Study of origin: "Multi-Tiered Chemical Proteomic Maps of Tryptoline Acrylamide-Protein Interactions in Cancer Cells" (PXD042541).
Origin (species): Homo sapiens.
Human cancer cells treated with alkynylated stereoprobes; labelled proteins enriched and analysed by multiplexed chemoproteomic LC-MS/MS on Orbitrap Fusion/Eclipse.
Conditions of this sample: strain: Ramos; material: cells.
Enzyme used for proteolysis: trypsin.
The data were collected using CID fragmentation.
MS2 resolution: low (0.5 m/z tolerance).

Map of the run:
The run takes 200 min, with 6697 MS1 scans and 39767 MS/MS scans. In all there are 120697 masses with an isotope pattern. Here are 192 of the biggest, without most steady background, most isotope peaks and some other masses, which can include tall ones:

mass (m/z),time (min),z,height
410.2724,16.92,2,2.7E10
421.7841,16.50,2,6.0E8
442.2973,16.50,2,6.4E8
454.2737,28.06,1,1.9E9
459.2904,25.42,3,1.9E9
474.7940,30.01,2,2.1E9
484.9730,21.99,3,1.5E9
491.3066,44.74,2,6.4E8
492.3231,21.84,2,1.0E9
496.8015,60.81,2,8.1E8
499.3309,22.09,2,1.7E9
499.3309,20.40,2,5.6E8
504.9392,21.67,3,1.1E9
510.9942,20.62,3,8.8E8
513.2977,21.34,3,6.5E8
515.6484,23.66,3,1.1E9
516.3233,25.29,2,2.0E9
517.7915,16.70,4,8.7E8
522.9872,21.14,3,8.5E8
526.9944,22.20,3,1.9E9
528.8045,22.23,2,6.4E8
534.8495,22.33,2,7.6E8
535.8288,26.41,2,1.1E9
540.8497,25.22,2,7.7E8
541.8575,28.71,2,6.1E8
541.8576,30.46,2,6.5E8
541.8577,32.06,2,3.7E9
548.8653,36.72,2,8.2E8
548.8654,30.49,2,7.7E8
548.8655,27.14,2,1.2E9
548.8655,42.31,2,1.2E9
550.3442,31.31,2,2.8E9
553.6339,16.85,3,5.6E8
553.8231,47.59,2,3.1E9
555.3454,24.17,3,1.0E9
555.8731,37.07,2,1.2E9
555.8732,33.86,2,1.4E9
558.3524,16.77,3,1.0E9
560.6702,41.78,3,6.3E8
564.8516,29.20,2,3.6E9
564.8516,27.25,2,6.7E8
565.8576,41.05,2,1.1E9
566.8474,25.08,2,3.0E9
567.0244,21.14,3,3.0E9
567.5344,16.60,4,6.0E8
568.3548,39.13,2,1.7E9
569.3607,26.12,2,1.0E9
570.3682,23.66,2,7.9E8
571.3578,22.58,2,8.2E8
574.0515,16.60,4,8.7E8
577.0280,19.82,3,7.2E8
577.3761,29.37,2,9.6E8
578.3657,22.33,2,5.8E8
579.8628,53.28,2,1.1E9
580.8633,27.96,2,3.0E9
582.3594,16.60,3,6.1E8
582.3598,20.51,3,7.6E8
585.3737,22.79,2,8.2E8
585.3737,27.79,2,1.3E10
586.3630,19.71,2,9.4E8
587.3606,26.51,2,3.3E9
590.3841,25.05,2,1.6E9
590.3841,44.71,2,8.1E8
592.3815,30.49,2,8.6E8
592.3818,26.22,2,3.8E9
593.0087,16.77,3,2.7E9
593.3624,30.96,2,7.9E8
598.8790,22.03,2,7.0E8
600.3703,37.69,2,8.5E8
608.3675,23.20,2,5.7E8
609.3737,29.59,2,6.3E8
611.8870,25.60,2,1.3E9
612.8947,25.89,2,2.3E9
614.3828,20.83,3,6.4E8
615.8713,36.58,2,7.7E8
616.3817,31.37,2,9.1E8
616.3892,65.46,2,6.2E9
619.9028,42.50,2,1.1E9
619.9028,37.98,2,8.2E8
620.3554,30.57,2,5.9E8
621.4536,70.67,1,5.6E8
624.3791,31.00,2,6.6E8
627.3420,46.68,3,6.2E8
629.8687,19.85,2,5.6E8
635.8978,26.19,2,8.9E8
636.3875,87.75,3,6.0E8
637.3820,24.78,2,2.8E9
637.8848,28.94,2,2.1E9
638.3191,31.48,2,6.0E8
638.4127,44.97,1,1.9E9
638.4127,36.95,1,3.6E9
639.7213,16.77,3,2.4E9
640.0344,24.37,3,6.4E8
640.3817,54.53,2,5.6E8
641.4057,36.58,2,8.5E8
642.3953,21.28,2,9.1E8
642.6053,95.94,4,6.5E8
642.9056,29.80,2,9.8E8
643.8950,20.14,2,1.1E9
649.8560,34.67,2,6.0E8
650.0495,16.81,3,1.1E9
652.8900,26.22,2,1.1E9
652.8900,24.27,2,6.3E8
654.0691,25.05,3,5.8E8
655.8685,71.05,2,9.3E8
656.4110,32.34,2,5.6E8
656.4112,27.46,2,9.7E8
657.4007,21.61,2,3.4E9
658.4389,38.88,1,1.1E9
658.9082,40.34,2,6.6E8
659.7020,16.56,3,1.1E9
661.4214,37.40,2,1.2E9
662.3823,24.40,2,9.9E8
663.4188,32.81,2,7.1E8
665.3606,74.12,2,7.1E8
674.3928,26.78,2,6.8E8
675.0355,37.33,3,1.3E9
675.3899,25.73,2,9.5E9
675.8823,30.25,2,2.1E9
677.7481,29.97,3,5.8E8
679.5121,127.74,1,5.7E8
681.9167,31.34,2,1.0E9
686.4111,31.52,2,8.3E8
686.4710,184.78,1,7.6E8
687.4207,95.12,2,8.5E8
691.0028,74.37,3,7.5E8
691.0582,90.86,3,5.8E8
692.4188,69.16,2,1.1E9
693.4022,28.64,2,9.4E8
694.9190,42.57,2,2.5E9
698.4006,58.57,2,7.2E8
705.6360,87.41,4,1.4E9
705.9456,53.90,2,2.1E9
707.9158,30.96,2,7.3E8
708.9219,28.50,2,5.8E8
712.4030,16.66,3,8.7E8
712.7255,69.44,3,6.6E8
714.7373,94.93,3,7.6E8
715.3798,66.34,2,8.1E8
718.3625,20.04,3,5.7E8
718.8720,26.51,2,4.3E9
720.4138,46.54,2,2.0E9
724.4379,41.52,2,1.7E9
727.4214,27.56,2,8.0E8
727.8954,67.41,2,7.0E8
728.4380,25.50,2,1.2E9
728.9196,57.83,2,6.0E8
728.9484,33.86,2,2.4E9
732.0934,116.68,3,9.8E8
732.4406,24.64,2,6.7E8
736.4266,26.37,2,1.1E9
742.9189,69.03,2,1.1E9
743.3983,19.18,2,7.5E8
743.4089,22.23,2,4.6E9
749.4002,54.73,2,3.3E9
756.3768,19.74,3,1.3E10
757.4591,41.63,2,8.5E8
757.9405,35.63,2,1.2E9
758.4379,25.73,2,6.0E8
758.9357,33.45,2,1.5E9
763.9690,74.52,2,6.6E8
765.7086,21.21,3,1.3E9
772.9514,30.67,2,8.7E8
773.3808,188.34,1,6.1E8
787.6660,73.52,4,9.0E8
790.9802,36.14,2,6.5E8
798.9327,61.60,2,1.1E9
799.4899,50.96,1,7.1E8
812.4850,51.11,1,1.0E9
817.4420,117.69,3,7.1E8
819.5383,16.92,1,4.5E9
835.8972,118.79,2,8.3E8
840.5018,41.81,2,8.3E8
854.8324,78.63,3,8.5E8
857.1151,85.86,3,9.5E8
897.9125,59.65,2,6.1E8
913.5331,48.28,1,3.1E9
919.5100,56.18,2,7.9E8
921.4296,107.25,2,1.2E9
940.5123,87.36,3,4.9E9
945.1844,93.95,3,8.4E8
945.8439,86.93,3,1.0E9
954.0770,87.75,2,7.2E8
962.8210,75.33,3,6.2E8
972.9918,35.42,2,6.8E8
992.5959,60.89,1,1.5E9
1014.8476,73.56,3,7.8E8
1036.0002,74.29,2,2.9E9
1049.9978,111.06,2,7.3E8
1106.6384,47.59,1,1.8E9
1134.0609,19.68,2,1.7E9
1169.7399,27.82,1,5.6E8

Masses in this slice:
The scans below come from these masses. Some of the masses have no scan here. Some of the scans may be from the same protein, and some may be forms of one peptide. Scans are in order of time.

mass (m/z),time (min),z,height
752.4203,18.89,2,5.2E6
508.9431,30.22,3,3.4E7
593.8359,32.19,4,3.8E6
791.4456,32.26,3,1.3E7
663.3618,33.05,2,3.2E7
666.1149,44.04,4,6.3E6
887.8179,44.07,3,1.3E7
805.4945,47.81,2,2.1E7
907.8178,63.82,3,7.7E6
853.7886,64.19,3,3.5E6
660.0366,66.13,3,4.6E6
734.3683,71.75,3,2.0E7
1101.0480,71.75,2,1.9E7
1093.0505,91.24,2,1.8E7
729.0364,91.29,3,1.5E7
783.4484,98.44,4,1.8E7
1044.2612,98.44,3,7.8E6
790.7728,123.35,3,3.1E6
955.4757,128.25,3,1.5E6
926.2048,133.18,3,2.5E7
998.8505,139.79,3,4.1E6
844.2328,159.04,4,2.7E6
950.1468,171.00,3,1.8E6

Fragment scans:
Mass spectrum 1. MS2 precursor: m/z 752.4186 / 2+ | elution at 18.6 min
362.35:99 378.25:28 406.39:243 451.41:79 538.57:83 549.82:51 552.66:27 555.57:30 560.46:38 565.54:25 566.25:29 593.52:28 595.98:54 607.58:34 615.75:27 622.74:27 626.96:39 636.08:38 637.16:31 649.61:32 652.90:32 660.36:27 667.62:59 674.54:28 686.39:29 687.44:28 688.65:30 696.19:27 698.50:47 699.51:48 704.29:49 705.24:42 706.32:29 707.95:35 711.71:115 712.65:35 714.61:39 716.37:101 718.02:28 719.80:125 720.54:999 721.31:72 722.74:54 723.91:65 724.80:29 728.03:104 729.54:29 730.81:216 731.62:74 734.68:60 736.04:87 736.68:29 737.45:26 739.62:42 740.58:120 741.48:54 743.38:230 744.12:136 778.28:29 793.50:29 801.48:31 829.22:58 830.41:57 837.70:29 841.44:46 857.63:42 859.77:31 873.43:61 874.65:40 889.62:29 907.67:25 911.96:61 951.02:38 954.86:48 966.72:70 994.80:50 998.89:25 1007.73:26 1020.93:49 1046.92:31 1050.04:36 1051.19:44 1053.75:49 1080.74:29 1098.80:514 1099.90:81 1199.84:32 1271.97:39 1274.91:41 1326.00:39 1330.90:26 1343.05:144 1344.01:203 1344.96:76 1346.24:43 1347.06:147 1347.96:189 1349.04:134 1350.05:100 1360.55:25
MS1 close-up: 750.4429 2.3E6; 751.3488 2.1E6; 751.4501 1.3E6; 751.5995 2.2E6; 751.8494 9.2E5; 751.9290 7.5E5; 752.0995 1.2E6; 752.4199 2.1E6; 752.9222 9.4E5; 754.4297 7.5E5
Best candidate: (tmtpro)-TPGNYESK(tmtpro), probability 0.95
From: Histone-lysine N-methyltransferase, H3 lysine-36 specific (NSD1, Q96L73)
Assignments: y7 1098.80, b1 406.39, precursor-18^2+ 743.38, y2 538.57, y7 M+1 1099.90, y1 451.41, b6 966.72, y3 667.62, b7 1053.75, b3 560.46, y7-18 1080.74, b5 837.70, b4 674.54

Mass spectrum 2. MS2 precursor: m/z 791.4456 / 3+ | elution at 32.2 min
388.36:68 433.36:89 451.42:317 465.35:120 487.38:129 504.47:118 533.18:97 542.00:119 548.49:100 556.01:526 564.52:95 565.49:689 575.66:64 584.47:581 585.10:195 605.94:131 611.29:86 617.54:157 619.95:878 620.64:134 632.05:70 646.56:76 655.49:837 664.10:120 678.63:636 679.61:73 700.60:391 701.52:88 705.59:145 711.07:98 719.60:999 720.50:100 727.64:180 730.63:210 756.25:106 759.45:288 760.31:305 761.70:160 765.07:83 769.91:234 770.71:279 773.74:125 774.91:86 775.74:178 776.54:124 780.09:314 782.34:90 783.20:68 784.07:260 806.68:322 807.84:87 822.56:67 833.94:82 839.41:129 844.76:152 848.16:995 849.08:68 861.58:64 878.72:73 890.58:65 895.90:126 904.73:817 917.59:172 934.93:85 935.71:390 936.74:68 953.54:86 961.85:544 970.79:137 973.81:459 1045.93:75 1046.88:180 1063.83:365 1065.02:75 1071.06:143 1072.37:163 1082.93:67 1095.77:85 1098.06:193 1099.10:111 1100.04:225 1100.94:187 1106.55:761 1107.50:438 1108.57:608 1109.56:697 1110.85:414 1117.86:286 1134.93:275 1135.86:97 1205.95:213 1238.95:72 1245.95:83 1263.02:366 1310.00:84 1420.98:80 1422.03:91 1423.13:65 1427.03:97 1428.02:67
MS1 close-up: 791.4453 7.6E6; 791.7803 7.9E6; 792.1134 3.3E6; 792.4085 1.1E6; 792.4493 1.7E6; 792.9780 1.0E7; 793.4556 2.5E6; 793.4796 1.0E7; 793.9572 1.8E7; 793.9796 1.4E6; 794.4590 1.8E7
Best candidate: (tmtpro)-QALLNEHGAAQEQLNK(tmtpro), probability 0.99
From: Hyaluronan mediated motility receptor (HMMR, O75330)
Assignments: b11^2+ 719.60, b13^2+ 848.16, b9^2+ 619.95, b10^2+ 655.49, b14^2+ 904.73, y2 565.49, y3 678.63, b8^2+ 584.47, b15^2+ 961.85, b7^2+ 556.01, b6 973.81, b7 1110.85, y10^2+ 700.60, y5 935.71, y9 1263.02, y6 1063.83, y4 806.68, y1 451.42, y7-17 1117.86, y7 1134.93, b12^2+ 784.07, y8 1205.95, b4 730.63, b3 617.54, b5 844.76, y15^2+ 970.79, b2-17 or b6^2+ 487.38, b2 504.47, y2-17 or y12^3+ 548.49, y7 M+1 1135.86, b1 433.36, y4 M+1 807.84, b10 1310.00, y11^2+ 765.07, b11-17 1420.98, b10-18^2+ 646.56, y6 M+1 1065.02, y13^2+ 878.72, y3 M+1 679.61, b9 1238.95, y9^2+ 632.05, y5 M+1 936.74, b8-18^2+ 575.66

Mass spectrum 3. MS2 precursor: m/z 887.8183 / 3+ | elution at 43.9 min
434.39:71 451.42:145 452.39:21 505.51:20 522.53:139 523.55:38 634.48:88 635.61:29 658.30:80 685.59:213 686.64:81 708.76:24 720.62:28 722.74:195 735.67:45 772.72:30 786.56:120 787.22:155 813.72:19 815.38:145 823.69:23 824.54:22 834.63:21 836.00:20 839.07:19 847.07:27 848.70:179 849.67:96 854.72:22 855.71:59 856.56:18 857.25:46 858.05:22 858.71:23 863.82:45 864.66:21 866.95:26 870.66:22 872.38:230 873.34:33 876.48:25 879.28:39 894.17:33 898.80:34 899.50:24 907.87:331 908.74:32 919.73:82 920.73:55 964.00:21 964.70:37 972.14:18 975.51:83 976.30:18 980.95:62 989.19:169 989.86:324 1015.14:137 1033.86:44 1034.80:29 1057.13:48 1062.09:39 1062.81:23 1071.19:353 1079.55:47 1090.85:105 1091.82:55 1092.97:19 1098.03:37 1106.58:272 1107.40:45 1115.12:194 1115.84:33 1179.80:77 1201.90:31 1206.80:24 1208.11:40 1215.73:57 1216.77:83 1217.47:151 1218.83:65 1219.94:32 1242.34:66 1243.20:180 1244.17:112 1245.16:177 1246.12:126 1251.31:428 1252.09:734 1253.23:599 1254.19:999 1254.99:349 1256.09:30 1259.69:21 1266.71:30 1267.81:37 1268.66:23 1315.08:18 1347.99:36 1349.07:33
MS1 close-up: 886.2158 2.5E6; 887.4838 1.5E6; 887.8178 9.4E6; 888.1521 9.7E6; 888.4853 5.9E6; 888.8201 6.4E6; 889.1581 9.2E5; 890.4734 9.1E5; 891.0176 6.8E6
Best candidate: (tmtpro)-EAETFK(tmtpro)EQGNAYYAK(tmtpro), probability 0.99
From: DnaJ homolog subfamily C member 7 (DNAJC7, Q99615)
Assignments: b11^2+ 907.87, b10^2+ 872.38, y3 685.59, b7^2+ 722.74, y4 848.70, b12^2+ 989.19, y1 451.42, b9^2+ 815.38, y2 522.53, b8^2+ 786.56, y7 1090.85, y4 M+1 849.67, b3 634.48, y5 919.73, y3 M+1 686.64, y8 1218.83, y5 M+1 920.73, y7 M+1 1091.82, y2 M+1 523.55, y8 M+1 1219.94, b3 M+1 635.61, y1 M+1 452.39

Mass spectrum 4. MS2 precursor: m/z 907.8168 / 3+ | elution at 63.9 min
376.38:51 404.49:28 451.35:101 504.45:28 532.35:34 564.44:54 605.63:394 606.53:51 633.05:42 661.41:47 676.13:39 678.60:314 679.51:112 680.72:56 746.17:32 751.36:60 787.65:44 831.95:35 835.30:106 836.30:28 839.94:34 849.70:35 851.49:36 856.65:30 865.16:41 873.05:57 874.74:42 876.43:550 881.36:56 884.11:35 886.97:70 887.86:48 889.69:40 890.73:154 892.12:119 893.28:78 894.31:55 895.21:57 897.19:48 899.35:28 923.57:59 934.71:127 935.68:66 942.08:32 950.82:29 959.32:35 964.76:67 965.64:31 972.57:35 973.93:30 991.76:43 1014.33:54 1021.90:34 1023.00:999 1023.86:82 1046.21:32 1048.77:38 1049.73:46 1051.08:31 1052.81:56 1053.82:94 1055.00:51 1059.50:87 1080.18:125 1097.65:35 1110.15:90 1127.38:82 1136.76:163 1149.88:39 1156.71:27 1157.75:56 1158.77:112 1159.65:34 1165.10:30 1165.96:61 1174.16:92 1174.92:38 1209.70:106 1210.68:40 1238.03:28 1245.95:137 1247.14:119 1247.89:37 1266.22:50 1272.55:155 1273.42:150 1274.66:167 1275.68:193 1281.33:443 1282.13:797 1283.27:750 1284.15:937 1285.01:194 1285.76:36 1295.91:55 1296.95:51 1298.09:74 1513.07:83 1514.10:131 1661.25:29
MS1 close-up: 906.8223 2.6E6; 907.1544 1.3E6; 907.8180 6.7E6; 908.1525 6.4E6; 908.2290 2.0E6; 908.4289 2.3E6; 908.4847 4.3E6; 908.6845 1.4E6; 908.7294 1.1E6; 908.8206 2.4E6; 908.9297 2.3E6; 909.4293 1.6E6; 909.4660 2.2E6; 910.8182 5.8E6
Best candidate: (tmtpro)-AQTSLESQFTDRYPDNLK(tmtpro), probability 0.99
From: Thyroid transcription factor 1-associated protein 26 (CCDC59, Q9P031)
Assignments: b15^2+ 1023.00, b3 or y7^2+ 605.63, y3 678.60, y5 890.73, b6 934.71, y3 M+1 679.51, b12^2+ 835.30, y1 451.35, y6 1053.82, y15^2+ 1059.50, b17-18^2+ 1127.38, b6 M+1 935.68, y6 M+1 1055.00, b1 376.38, b8 1149.88, y13^2+ 959.32, b2 504.45

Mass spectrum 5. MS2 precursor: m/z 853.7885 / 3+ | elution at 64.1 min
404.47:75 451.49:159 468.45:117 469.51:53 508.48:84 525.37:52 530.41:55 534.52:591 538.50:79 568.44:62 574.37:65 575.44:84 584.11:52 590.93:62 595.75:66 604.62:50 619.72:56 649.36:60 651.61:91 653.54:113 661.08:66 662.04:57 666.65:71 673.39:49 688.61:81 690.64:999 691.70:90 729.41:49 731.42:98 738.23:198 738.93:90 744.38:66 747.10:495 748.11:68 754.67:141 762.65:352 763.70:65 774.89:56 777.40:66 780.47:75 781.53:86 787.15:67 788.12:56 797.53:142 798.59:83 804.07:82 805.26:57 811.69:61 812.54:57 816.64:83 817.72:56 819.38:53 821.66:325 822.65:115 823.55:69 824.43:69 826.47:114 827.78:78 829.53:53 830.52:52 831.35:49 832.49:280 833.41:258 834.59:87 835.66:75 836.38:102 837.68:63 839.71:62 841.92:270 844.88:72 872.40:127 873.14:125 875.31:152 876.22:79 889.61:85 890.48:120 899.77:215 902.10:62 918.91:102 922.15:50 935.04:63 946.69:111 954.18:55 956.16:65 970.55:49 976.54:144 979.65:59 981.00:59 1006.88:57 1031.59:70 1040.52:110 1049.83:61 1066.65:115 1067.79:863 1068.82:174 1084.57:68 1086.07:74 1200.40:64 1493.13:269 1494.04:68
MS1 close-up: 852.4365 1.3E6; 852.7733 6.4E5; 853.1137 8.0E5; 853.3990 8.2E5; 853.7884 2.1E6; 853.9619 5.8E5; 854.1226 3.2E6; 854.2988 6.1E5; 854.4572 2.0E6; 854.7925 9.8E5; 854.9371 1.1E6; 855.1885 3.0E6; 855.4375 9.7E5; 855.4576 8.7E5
Best candidate: (tmtpro)-VSLSAPM(ox)TTNGLPESTDSK(tmtpro), probability 0.99
From: Serine/threonine-protein phosphatase 4 regulatory subunit 2 (PPP4R2, Q9NY27)
Assignments: b11^2+ 690.64, y7 1067.79, y7^2+ 534.52, b12^2+ 747.10, b5 762.65, b12 1493.13, y14^2+ 899.77, b12-18^2+ 738.23, y7 M+1 1068.82, y1 451.49, y4 754.67, y3 653.54, y2 538.50, b1 404.47, b12 M+1 1494.04, b5 M+1 763.70, y7-18 1049.83, b7 1006.88, y9^2+ 619.72, b16^2+ 954.18, b3 604.62

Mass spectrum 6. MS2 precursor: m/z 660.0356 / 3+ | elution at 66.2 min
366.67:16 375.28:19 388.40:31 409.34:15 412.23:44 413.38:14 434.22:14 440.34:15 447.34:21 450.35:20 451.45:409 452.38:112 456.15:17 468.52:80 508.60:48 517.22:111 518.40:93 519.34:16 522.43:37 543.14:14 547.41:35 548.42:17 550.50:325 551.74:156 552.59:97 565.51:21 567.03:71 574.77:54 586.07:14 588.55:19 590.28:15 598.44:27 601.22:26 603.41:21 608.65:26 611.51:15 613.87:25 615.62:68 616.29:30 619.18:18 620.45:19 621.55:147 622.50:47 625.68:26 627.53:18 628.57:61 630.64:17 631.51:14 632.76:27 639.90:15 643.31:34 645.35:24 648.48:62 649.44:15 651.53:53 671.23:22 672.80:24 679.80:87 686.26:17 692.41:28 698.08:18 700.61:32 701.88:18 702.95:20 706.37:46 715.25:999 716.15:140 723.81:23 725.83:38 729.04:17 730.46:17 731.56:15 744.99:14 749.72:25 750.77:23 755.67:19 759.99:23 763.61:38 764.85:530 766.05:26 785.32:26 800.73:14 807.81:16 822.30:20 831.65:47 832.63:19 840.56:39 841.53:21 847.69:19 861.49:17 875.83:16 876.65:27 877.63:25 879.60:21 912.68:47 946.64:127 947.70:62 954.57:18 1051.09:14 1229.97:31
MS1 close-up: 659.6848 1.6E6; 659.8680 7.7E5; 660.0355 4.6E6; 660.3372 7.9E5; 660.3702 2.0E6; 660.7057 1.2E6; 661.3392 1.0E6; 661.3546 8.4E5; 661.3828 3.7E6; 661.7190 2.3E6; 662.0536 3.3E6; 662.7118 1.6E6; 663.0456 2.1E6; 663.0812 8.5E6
Best candidate: (tmtpro)-AAAPSEDPWQAVK(tmtpro), probability 0.99
From: Histone-lysine N-methyltransferase, H3 lysine-36 specific (NSD1, Q96L73)
Assignments: b11^2+ 715.25, b12^2+ 764.85, y1 451.45, y2 550.50, y3 621.55, b7 946.64, y1 M+1 452.38, y6^2+ 517.22, b10^2+ 679.80, y5^2+ 468.52, b7 M+1 947.70, y3 M+1 622.50, b6 831.65, b8^2+ 522.43, y4 749.72, b2 447.34, b6 M+1 832.63

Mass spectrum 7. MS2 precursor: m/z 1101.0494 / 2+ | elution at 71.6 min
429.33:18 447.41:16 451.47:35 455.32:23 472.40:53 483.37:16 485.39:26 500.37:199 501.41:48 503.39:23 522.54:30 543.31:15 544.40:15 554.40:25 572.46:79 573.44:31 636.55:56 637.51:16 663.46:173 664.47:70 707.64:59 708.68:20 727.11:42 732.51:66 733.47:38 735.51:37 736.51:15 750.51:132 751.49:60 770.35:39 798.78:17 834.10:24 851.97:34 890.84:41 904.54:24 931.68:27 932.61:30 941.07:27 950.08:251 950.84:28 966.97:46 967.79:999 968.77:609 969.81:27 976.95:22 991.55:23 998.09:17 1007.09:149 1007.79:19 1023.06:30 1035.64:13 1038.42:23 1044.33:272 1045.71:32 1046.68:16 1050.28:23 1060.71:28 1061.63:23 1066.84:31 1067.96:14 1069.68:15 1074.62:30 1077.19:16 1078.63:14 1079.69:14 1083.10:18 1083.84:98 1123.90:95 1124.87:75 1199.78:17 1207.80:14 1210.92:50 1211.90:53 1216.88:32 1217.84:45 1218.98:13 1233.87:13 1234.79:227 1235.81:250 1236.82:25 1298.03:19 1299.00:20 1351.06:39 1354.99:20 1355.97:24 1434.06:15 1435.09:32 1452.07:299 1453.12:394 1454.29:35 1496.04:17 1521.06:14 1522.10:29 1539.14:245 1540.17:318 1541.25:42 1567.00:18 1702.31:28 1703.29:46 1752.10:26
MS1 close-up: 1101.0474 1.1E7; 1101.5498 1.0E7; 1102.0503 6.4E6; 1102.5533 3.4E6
Best candidate: (ac)-M(ox)NPVYSPGSSGVPYANAK(tmtpro), probability 0.99
From: Myelin-associated neurite-outgrowth inhibitor (FAM168B, A1KXE4)
Assignments: y6 967.79, y6 M+1 968.77, y12 1452.07, y13 1539.14, b12 1234.79, b4 500.37, b5 663.46, b6 750.51, y8 1123.90, y8 M+1 1124.87, b5 M+1 664.47, b6-18 732.51, b6 M+1 751.49, y4 707.64, y3 636.55, a4 472.40, y9 1210.92, b4 M+1 501.41, y1 451.47, b12-18 1216.88, y7 1066.84, y2 522.54, b10-18 1060.71, b8 904.54, b9 991.55, y11 1354.99, y4 M+1 708.68, y3 M+1 637.51, b4-17 483.37, y7 M+1 1067.96, b10 1078.63

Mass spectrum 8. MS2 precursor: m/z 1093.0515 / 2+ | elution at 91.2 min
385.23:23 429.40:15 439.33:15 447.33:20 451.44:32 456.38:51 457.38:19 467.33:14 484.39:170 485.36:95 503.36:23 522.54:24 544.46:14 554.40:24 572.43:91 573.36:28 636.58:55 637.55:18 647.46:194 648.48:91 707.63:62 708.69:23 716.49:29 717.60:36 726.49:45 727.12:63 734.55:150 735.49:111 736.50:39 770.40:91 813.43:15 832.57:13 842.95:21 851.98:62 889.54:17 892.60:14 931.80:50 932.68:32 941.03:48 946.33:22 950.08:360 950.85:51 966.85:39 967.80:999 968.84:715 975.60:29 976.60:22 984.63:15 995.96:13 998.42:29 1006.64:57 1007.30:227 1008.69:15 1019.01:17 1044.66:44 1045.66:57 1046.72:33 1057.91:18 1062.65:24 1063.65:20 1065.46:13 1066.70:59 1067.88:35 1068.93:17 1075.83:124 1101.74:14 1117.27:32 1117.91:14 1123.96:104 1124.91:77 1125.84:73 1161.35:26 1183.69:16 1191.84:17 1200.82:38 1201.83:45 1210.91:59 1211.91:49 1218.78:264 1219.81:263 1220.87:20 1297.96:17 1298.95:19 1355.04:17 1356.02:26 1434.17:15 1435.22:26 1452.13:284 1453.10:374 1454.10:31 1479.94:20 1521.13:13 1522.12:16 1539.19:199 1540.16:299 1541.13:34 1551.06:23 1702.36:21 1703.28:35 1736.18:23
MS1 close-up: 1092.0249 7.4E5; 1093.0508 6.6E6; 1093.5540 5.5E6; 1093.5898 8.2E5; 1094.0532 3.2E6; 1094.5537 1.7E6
Relative to scan 7, the neutral mass is about 16.00 Da lighter. Shared peaks include scan 7's y3, y4, y6, y7, y8, y9, y12 and y13. Shifted by that mass: that scan's b4 to 484.39, b5 to 647.46, b6 to 734.55, b9 to 975.60, b10 to 1062.65.
Best candidate: (ac)-MNPVYSPGSSGVPYANAK(tmtpro), probability 0.99
From: Myelin-associated neurite-outgrowth inhibitor (FAM168B, A1KXE4)
Assignments: y6 967.80, y6 M+1 968.84, y12 1452.13, b12 1218.78, y13 1539.19, b5 647.46, b4 484.39, b6 734.55, y8 1123.96, y13^2+ 770.40, b5 M+1 648.48, y8 M+1 1124.91, y4 707.63, y7 1066.70, y9 1210.91, b10-17 1045.66, y3 636.58, a4 456.38, y9 M+1 1211.91, b12-17 1201.83, b10-18 1044.66, b12-18 1200.82, y7 M+1 1067.88, b10-17 M+1 1046.72, y1 451.44, b9 975.60, b6-18 716.49, y2 522.54, b10 1062.65, y4 M+1 708.69, b3 385.23, b9 M+1 976.60, b10 M+1 1063.65, y3 M+1 637.55

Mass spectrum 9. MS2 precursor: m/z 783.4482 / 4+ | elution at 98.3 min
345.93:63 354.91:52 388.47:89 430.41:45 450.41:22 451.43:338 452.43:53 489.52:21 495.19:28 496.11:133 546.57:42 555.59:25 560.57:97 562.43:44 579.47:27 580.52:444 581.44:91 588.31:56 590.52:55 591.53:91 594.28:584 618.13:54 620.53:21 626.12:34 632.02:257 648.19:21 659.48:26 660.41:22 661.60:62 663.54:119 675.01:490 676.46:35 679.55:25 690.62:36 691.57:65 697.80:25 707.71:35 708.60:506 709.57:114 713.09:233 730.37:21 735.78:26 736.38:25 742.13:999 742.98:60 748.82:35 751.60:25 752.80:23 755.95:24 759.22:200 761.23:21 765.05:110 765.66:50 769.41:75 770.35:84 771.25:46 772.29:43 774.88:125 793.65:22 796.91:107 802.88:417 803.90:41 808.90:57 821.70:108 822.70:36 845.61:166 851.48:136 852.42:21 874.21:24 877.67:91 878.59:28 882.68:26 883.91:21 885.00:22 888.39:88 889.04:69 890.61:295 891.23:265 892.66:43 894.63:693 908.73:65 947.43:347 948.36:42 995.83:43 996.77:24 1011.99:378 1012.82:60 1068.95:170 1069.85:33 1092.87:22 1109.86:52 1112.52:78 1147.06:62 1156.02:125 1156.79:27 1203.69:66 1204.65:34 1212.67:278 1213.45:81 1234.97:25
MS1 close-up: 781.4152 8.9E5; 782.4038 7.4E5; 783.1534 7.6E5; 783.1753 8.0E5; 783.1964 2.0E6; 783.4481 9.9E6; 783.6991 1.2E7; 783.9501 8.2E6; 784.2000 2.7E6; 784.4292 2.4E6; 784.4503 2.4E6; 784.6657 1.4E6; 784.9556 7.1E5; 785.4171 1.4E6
Best candidate: (tmtpro)-ALTASEIEDLK(tmtpro)LENSSLQEK(tmtpro), probability 0.99
From: Hyaluronan mediated motility receptor (HMMR, O75330)
Assignments: y3 708.60, y2 580.52, b13^2+ 1011.99, b12^2+ 947.43, y1 451.43, b11^2+ or y5-18 890.61, b17^2+ 1212.67, b14^2+ 1068.95, b7^2+ 496.11, b16^2+ 1156.02, y3 M+1 709.57, y4 821.70, b8^2+ 560.57, b6 877.67, y2 M+1 581.44, y5 908.73, b4 661.60, b3 590.52, y1 M+1 452.43, y7 1109.86, y6 995.83, y10^2+ 892.66, y4 M+1 822.70, b6 M+1 878.59, y6 M+1 996.77, b2 489.52

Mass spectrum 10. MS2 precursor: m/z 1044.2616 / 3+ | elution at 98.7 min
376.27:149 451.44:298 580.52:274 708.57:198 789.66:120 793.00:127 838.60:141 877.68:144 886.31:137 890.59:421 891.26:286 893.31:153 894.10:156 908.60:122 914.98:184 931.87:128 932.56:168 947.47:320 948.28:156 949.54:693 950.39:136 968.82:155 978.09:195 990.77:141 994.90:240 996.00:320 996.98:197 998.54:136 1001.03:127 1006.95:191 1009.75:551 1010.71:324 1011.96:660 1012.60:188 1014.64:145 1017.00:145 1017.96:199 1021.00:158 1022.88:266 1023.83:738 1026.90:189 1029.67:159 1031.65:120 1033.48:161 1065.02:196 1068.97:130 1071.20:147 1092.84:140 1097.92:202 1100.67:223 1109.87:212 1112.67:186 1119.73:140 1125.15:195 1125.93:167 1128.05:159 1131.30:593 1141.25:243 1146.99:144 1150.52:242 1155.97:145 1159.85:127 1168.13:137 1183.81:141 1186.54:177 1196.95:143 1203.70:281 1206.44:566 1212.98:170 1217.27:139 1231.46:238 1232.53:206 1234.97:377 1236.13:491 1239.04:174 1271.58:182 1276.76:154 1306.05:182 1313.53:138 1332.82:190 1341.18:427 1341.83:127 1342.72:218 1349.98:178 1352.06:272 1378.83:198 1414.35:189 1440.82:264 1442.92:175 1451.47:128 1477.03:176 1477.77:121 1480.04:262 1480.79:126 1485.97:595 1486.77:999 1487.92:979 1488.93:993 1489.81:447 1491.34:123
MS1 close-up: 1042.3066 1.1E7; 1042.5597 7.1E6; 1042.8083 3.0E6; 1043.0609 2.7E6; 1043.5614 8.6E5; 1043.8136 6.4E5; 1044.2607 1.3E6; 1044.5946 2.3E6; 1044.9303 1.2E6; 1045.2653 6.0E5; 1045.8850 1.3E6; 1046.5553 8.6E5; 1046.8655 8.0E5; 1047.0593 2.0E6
Same neutral mass as scan 9, at another charge and at about the same time. Shared peaks include scan 9's b13^2+, b14^2+, b16^2+, y1, y2, y3, y6 and y7.
Best candidate: (tmtpro)-ALTASEIEDLK(tmtpro)LENSSLQEK(tmtpro), probability 0.99
From: Hyaluronan mediated motility receptor (HMMR, O75330)
Assignments: y11^2+ 949.54, b13^2+ 1011.96, y16^2+ 1236.13, b19^2+ 1341.18, b11^2+ 890.59, b9 1234.97, b12^2+ 947.47, y6 996.00, y1 451.44, y2 580.52, y9 1352.06, y7 1109.87, y3 708.57, y6 M+1 996.98, y12^2+ 1006.95, y17^2+ 1271.58, y8 1239.04, y14^2+ 1128.05, b16^2+ 1155.97, b6 877.68, b7 990.77, y7-17 1092.84, b14^2+ 1068.97

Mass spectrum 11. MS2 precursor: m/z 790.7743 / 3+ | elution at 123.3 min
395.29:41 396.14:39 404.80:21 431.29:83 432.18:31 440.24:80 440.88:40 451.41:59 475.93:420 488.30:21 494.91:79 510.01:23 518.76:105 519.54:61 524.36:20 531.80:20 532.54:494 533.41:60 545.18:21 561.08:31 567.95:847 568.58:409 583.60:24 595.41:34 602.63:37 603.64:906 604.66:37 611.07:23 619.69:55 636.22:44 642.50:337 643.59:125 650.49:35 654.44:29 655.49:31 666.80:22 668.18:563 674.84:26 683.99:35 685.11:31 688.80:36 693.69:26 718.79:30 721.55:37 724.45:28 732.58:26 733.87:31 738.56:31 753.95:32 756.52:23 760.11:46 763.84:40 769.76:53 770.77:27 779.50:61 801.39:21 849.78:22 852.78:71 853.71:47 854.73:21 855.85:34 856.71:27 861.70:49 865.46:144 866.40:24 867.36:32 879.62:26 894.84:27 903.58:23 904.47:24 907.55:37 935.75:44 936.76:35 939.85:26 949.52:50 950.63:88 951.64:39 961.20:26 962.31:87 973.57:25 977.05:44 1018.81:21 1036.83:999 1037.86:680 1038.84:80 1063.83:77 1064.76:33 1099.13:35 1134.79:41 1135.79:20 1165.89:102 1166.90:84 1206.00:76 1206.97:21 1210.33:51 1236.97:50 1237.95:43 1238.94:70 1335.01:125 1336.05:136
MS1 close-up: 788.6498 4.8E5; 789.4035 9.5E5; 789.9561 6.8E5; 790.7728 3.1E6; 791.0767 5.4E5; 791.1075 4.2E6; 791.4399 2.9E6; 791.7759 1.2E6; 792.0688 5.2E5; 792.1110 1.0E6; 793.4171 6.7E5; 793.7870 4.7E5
Best candidate: (tmtpro)-DVMASAALAAEPSPLPGSLIR, probability 0.99
From: 40S small subunit processome assembly factor 1 (FSAF1, Q8NDD1)
Assignments: y10 1036.83, b10^2+ 603.64, y10 M+1 1037.86, b11^2+ 668.18, b8^2+ 532.54, b7^2+ 475.93, y6 642.50, b15^2+ 865.46, b11 1335.01, y6 M+1 643.59, y10^2+ 518.76, y11 1165.89, b7 950.63, y11 M+1 1166.90, b8 1063.83, b10 1206.00, y8 852.78, y12 1236.97, y8 M+1 853.71, y12 M+1 1237.95, b9 1134.79, b7 M+1 951.64, b4 721.55, b3 650.49, b8 M+1 1064.76, y9 939.85, b6 879.62, b10 M+1 1206.97, b9 M+1 1135.79

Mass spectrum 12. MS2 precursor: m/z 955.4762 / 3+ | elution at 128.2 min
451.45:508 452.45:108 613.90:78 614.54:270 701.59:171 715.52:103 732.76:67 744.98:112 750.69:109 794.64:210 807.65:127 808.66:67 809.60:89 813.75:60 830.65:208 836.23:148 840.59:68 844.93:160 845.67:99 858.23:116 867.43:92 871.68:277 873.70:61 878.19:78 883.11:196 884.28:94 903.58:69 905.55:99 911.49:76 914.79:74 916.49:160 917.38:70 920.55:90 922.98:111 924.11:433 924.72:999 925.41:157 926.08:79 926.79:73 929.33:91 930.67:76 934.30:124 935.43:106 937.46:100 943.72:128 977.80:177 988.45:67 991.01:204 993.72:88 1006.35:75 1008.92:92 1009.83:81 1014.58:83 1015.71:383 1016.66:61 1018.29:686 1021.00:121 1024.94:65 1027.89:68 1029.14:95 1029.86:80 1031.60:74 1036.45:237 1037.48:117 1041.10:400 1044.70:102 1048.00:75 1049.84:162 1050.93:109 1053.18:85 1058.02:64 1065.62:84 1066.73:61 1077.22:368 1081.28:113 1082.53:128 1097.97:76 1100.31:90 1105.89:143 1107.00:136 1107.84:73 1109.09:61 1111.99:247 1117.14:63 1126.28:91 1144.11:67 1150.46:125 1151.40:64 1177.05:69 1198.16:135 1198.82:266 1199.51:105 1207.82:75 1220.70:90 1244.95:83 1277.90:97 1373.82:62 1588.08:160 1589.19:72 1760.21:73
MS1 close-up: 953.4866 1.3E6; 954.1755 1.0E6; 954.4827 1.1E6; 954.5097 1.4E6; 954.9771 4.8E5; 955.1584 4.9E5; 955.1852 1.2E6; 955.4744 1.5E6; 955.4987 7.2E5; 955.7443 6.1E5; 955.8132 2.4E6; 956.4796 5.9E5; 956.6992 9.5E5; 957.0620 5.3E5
Best candidate: (tmtpro)-YDSM(ox)VQSLEDVTAQFESYK(tmtpro), probability 0.99
From: Hyaluronan mediated motility receptor (HMMR, O75330)
Assignments: b15^2+ 1018.29, y1 451.45, y15-18^2+ 1015.71, b13-18^2+ 871.68, y2 614.54, b11^2+ 794.64, y4 830.65, y5 977.80, y3 701.59, b5 916.49, b12^2+ 844.93, b11 1588.08, b12-18^2+ 836.23, y6 1105.89, b16^2+ 1082.53, b10^2+ 744.98, y1 M+1 452.45, y18^2+ 1199.51, b6 1044.70, y8 1277.90, b17^2+ 1126.28, b8 1244.95, b18^2+ 1207.82, b11 M+1 1589.19, b5 M+1 917.38, y15^2+ 1024.94, b17-18^2+ 1117.14, b9 1373.82

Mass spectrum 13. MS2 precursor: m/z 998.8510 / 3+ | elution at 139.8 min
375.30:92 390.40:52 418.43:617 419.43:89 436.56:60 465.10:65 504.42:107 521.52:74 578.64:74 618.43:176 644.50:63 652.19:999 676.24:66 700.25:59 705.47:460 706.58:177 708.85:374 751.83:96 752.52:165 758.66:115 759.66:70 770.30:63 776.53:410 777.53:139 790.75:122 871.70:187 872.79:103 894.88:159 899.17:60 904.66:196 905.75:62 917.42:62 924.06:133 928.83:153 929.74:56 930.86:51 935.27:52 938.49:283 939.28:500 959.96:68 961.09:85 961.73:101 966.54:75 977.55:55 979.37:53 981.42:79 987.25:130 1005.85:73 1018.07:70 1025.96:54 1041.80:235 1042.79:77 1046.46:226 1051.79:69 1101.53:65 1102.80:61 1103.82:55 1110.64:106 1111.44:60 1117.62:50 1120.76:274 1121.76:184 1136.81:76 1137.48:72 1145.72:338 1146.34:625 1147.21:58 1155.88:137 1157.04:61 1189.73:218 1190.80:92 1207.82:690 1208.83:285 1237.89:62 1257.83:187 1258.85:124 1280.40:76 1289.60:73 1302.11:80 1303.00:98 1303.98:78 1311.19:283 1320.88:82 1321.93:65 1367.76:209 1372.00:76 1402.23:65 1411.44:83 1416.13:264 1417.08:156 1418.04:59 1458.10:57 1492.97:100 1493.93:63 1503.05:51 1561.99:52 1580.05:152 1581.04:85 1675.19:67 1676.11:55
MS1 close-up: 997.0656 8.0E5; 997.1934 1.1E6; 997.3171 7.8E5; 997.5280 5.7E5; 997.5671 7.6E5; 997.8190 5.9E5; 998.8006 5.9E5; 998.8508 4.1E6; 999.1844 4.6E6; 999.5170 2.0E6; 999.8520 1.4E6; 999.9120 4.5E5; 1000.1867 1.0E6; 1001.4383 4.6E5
Best candidate: (tmtpro)-IPENLGLNFISGDISDTQASNELSR, probability 0.99
From: Histone-lysine N-methyltransferase, H3 lysine-36 specific (NSD1, Q96L73)
Assignments: b9^2+ or y12-18^2+ 652.19, y11 1207.82, b1 418.43, y6 705.47, y7 776.53, b10^2+ 708.85, b19^2+ 1145.72, y11 M+1 1208.83, b15^2+ 938.49, y10 1120.76, b10 1416.13, b7 1041.80, b17^2+ 1046.46, y8 904.66, b5 871.70, y10 M+1 1121.76, y6 M+1 706.58, y5 618.43, b14^2+ 894.88, b10 M+1 1417.08, b6 928.83, y7 M+1 777.53, b8 1155.88, y15^2+ 790.75, b4 758.66, y4 504.42, b5 M+1 872.79, y14 1492.97, b9 1303.00, y3 375.30, b1 M+1 419.43, y12 1320.88, b9 M+1 1303.98, b7 M+1 1042.79, b19-18^2+ 1136.81, b4 M+1 759.66, b13 1675.19, y12 M+1 1321.93, y14 M+1 1493.93, b3 644.50, y8 M+1 905.75, b8 M+1 1157.04, b6 M+1 929.74, b13 M+1 1676.11, y18^2+ 977.55, a1 390.40, b11 1503.05

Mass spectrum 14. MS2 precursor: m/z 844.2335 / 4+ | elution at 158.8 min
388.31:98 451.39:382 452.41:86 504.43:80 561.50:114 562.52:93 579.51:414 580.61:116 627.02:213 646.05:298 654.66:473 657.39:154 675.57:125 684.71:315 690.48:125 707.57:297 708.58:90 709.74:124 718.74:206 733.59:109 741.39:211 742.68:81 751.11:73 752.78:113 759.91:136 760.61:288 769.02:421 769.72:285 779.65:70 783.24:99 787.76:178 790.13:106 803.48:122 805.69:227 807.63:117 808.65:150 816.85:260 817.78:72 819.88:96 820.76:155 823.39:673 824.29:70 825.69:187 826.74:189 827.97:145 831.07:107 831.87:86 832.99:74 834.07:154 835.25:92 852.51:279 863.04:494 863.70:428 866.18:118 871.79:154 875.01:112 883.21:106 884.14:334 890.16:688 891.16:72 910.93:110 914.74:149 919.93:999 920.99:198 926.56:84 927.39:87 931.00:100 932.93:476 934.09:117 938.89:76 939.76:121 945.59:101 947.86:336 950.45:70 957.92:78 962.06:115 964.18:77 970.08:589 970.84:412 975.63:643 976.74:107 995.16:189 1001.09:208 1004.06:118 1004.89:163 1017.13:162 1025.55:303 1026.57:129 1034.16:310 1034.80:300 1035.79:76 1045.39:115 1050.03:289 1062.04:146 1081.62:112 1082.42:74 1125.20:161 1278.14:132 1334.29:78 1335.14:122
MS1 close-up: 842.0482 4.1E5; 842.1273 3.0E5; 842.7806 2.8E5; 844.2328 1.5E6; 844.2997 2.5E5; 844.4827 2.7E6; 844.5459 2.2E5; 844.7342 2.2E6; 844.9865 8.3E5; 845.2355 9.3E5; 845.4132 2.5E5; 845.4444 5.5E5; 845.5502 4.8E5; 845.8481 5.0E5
Best candidate: NLFEEELK(tmtpro)QTLDELDK(tmtpro)LQQK(tmtpro), probability 0.99
From: Hyaluronan mediated motility receptor (HMMR, O75330)
Assignments: y10^2+ 919.93, b17^3+ 890.16, b19^3+ 975.63, y11^2+ 970.08, y9^2+ 863.04, b18^3+ 932.93, b8^2+ 654.66, b10^2+ 769.02, y2 579.51, y1 451.39, b13^2+ 947.86, y6^2+ 684.71, y12^2+ 1034.16, y3 707.57, b9^2+ 718.74, b11^2+ 825.69, y4 820.76, b16^2+ 1278.14, b14^2+ 1004.06, y2 M+1 580.61, y2-18 561.50, b12^2+ 883.21, y3 M+1 708.58, y1 M+1 452.41, b4 504.43, b17^2+ 1334.29, y16^3+ 957.92

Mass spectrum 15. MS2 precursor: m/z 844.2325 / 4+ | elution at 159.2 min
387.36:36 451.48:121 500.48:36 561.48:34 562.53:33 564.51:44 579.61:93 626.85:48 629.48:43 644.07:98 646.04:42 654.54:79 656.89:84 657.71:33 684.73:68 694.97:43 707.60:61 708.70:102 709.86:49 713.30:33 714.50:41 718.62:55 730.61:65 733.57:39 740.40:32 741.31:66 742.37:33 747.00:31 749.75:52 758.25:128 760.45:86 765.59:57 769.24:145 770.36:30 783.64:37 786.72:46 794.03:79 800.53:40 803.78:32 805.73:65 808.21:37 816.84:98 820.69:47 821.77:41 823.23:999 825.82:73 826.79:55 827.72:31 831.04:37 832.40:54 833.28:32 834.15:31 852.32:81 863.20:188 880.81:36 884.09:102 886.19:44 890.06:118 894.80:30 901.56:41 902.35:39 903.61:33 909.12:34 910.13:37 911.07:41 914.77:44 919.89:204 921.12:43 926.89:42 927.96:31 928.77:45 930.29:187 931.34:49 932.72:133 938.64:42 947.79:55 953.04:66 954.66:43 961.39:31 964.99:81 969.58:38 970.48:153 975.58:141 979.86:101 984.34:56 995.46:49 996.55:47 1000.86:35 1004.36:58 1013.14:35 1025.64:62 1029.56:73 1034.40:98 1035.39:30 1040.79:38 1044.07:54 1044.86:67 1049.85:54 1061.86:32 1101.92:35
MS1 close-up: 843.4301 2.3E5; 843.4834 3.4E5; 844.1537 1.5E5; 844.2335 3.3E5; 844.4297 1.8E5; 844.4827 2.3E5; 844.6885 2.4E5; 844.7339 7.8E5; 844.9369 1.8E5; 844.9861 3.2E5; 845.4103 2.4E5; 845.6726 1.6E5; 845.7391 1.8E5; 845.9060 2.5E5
The same precursor as scan 14 and at about the same time. Shared peaks include scan 14's b18^3+, b19^3+, y1, y2, y9^2+, y10^2+, y11^2+ and y12^2+.
Best candidate: NLFEEELK(tmtpro)QTLDELDK(tmtpro)LQQK(tmtpro), probability 0.99
From: Hyaluronan mediated motility receptor (HMMR, O75330)
Assignments: y10^2+ 919.89, y9^2+ 863.20, y11^2+ 970.48, b10^2+ 769.24, b19^3+ 975.58, b18^3+ 932.72, y1 451.48, b17^3+ 890.06, y12^2+ 1034.40, y2 579.61, b16^3+ 852.32

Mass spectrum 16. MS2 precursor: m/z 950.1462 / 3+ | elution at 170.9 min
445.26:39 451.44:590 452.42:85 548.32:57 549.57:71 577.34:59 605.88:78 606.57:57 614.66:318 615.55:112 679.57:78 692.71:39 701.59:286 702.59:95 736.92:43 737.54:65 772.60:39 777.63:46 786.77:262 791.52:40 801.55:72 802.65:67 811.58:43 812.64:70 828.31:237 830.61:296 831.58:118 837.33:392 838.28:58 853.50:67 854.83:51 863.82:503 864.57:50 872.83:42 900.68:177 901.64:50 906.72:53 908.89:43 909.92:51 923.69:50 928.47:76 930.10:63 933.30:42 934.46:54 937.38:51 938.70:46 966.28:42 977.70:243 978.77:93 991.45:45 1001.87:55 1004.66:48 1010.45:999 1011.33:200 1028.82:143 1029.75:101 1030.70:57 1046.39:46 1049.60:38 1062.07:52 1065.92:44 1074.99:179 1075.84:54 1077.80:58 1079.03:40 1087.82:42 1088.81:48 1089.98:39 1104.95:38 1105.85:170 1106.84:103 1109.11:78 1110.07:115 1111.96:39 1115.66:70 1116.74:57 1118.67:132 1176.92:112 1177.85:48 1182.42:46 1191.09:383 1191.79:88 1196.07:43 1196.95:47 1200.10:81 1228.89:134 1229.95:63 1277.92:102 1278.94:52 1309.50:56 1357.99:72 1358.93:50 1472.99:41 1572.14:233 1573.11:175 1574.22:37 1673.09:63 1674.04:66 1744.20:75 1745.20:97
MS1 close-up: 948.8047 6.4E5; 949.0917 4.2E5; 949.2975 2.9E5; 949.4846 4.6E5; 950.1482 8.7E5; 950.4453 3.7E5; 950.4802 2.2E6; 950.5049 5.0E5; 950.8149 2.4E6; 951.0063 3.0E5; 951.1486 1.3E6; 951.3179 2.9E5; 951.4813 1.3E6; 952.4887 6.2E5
Relative to scan 12, the neutral mass is about 15.99 Da lighter. Shared peaks include that scan's y1, y2, y3, y4, y5, y6 and y8. Moved by the same mass: that scan's b5 to 900.68, b6 to 1028.82, b8 to 1228.89, b9 to 1357.99, b11 to 1572.14.
Best candidate: (tmtpro)-YDSMVQSLEDVTAQFESYK(tmtpro), probability 0.99
From: Hyaluronan mediated motility receptor (HMMR, O75330)
Assignments: b15^2+ 1010.45, y1 451.44, b13-18^2+ 863.82, b12^2+ 837.33, y2 614.66, y4 830.61, y3 701.59, b11^2+ 786.77, y5 977.70, b12-18^2+ 828.31, b11 1572.14, b16^2+ 1074.99, b5 900.68, b11 M+1 1573.11, y6 1105.85, b6 1028.82, b8 1228.89, y4 M+1 831.58, y2 M+1 615.55, y7 1176.92, y6 M+1 1106.84, y8 1277.92, b6 M+1 1029.75, b13 M+1 1745.20, y3 M+1 702.59, y5 M+1 978.77, y1 M+1 452.42, b13 1744.20, b9 1357.99, b4 801.55, b7 1115.66, b12 M+1 1674.04, b12 1673.09, b8 M+1 1229.95, b7 M+1 1116.74, y8 M+1 1278.94, b5 M+1 901.64, b9 M+1 1358.93, y6-17 1088.81, y7 M+1 1177.85, b10 1472.99, y6-17 M+1 1089.98

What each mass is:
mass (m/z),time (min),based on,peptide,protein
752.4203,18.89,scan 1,(tmtpro)-TPGNYESK(tmtpro),NSD1
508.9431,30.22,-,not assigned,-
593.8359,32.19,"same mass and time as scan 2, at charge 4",(tmtpro)-QALLNEHGAAQEQLNK(tmtpro),HMMR
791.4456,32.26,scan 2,(tmtpro)-QALLNEHGAAQEQLNK(tmtpro),HMMR
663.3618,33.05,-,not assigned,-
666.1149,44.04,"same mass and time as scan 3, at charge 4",(tmtpro)-EAETFK(tmtpro)EQGNAYYAK(tmtpro),DNAJC7
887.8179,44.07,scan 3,(tmtpro)-EAETFK(tmtpro)EQGNAYYAK(tmtpro),DNAJC7
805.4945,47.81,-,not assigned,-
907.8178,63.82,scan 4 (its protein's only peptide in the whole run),(tmtpro)-AQTSLESQFTDRYPDNLK(tmtpro),CCDC59 (rests on one peptide)
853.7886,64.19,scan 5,(tmtpro)-VSLSAPM(ox)TTNGLPESTDSK(tmtpro),PPP4R2
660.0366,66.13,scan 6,(tmtpro)-AAAPSEDPWQAVK(tmtpro),NSD1
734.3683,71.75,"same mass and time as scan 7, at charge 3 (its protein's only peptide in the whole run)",(ac)-M(ox)NPVYSPGSSGVPYANAK(tmtpro),FAM168B (rests on one peptide)
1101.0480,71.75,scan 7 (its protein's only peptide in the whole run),(ac)-M(ox)NPVYSPGSSGVPYANAK(tmtpro),FAM168B (rests on one peptide)
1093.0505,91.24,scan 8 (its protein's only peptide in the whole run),(ac)-MNPVYSPGSSGVPYANAK(tmtpro),FAM168B (rests on one peptide)
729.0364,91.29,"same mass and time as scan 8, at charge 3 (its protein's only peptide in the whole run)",(ac)-MNPVYSPGSSGVPYANAK(tmtpro),FAM168B (rests on one peptide)
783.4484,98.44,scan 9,(tmtpro)-ALTASEIEDLK(tmtpro)LENSSLQEK(tmtpro),HMMR
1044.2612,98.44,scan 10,(tmtpro)-ALTASEIEDLK(tmtpro)LENSSLQEK(tmtpro),HMMR
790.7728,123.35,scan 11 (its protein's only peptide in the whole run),(tmtpro)-DVMASAALAAEPSPLPGSLIR,FSAF1 (rests on one peptide)
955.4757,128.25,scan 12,(tmtpro)-YDSM(ox)VQSLEDVTAQFESYK(tmtpro),HMMR
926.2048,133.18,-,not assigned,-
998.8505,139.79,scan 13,(tmtpro)-IPENLGLNFISGDISDTQASNELSR,NSD1
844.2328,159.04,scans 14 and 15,NLFEEELK(tmtpro)QTLDELDK(tmtpro)LQQK(tmtpro),HMMR
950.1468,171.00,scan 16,(tmtpro)-YDSMVQSLEDVTAQFESYK(tmtpro),HMMR

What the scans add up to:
- Scans 1, 6 and 13: 3 peptides of Histone-lysine N-methyltransferase, H3 lysine-36 specific (NSD1, Q96L73). These scans cover residues 529-553, 1396-1403 and 2519-2531 of its 2696 residues.
- Scans 2, 9, 10, 12, 14, 15 and 16: 4 peptides of Hyaluronan mediated motility receptor (HMMR, O75330). These scans cover residues 372-391, 445-483 and 605-620 of its 724 residues.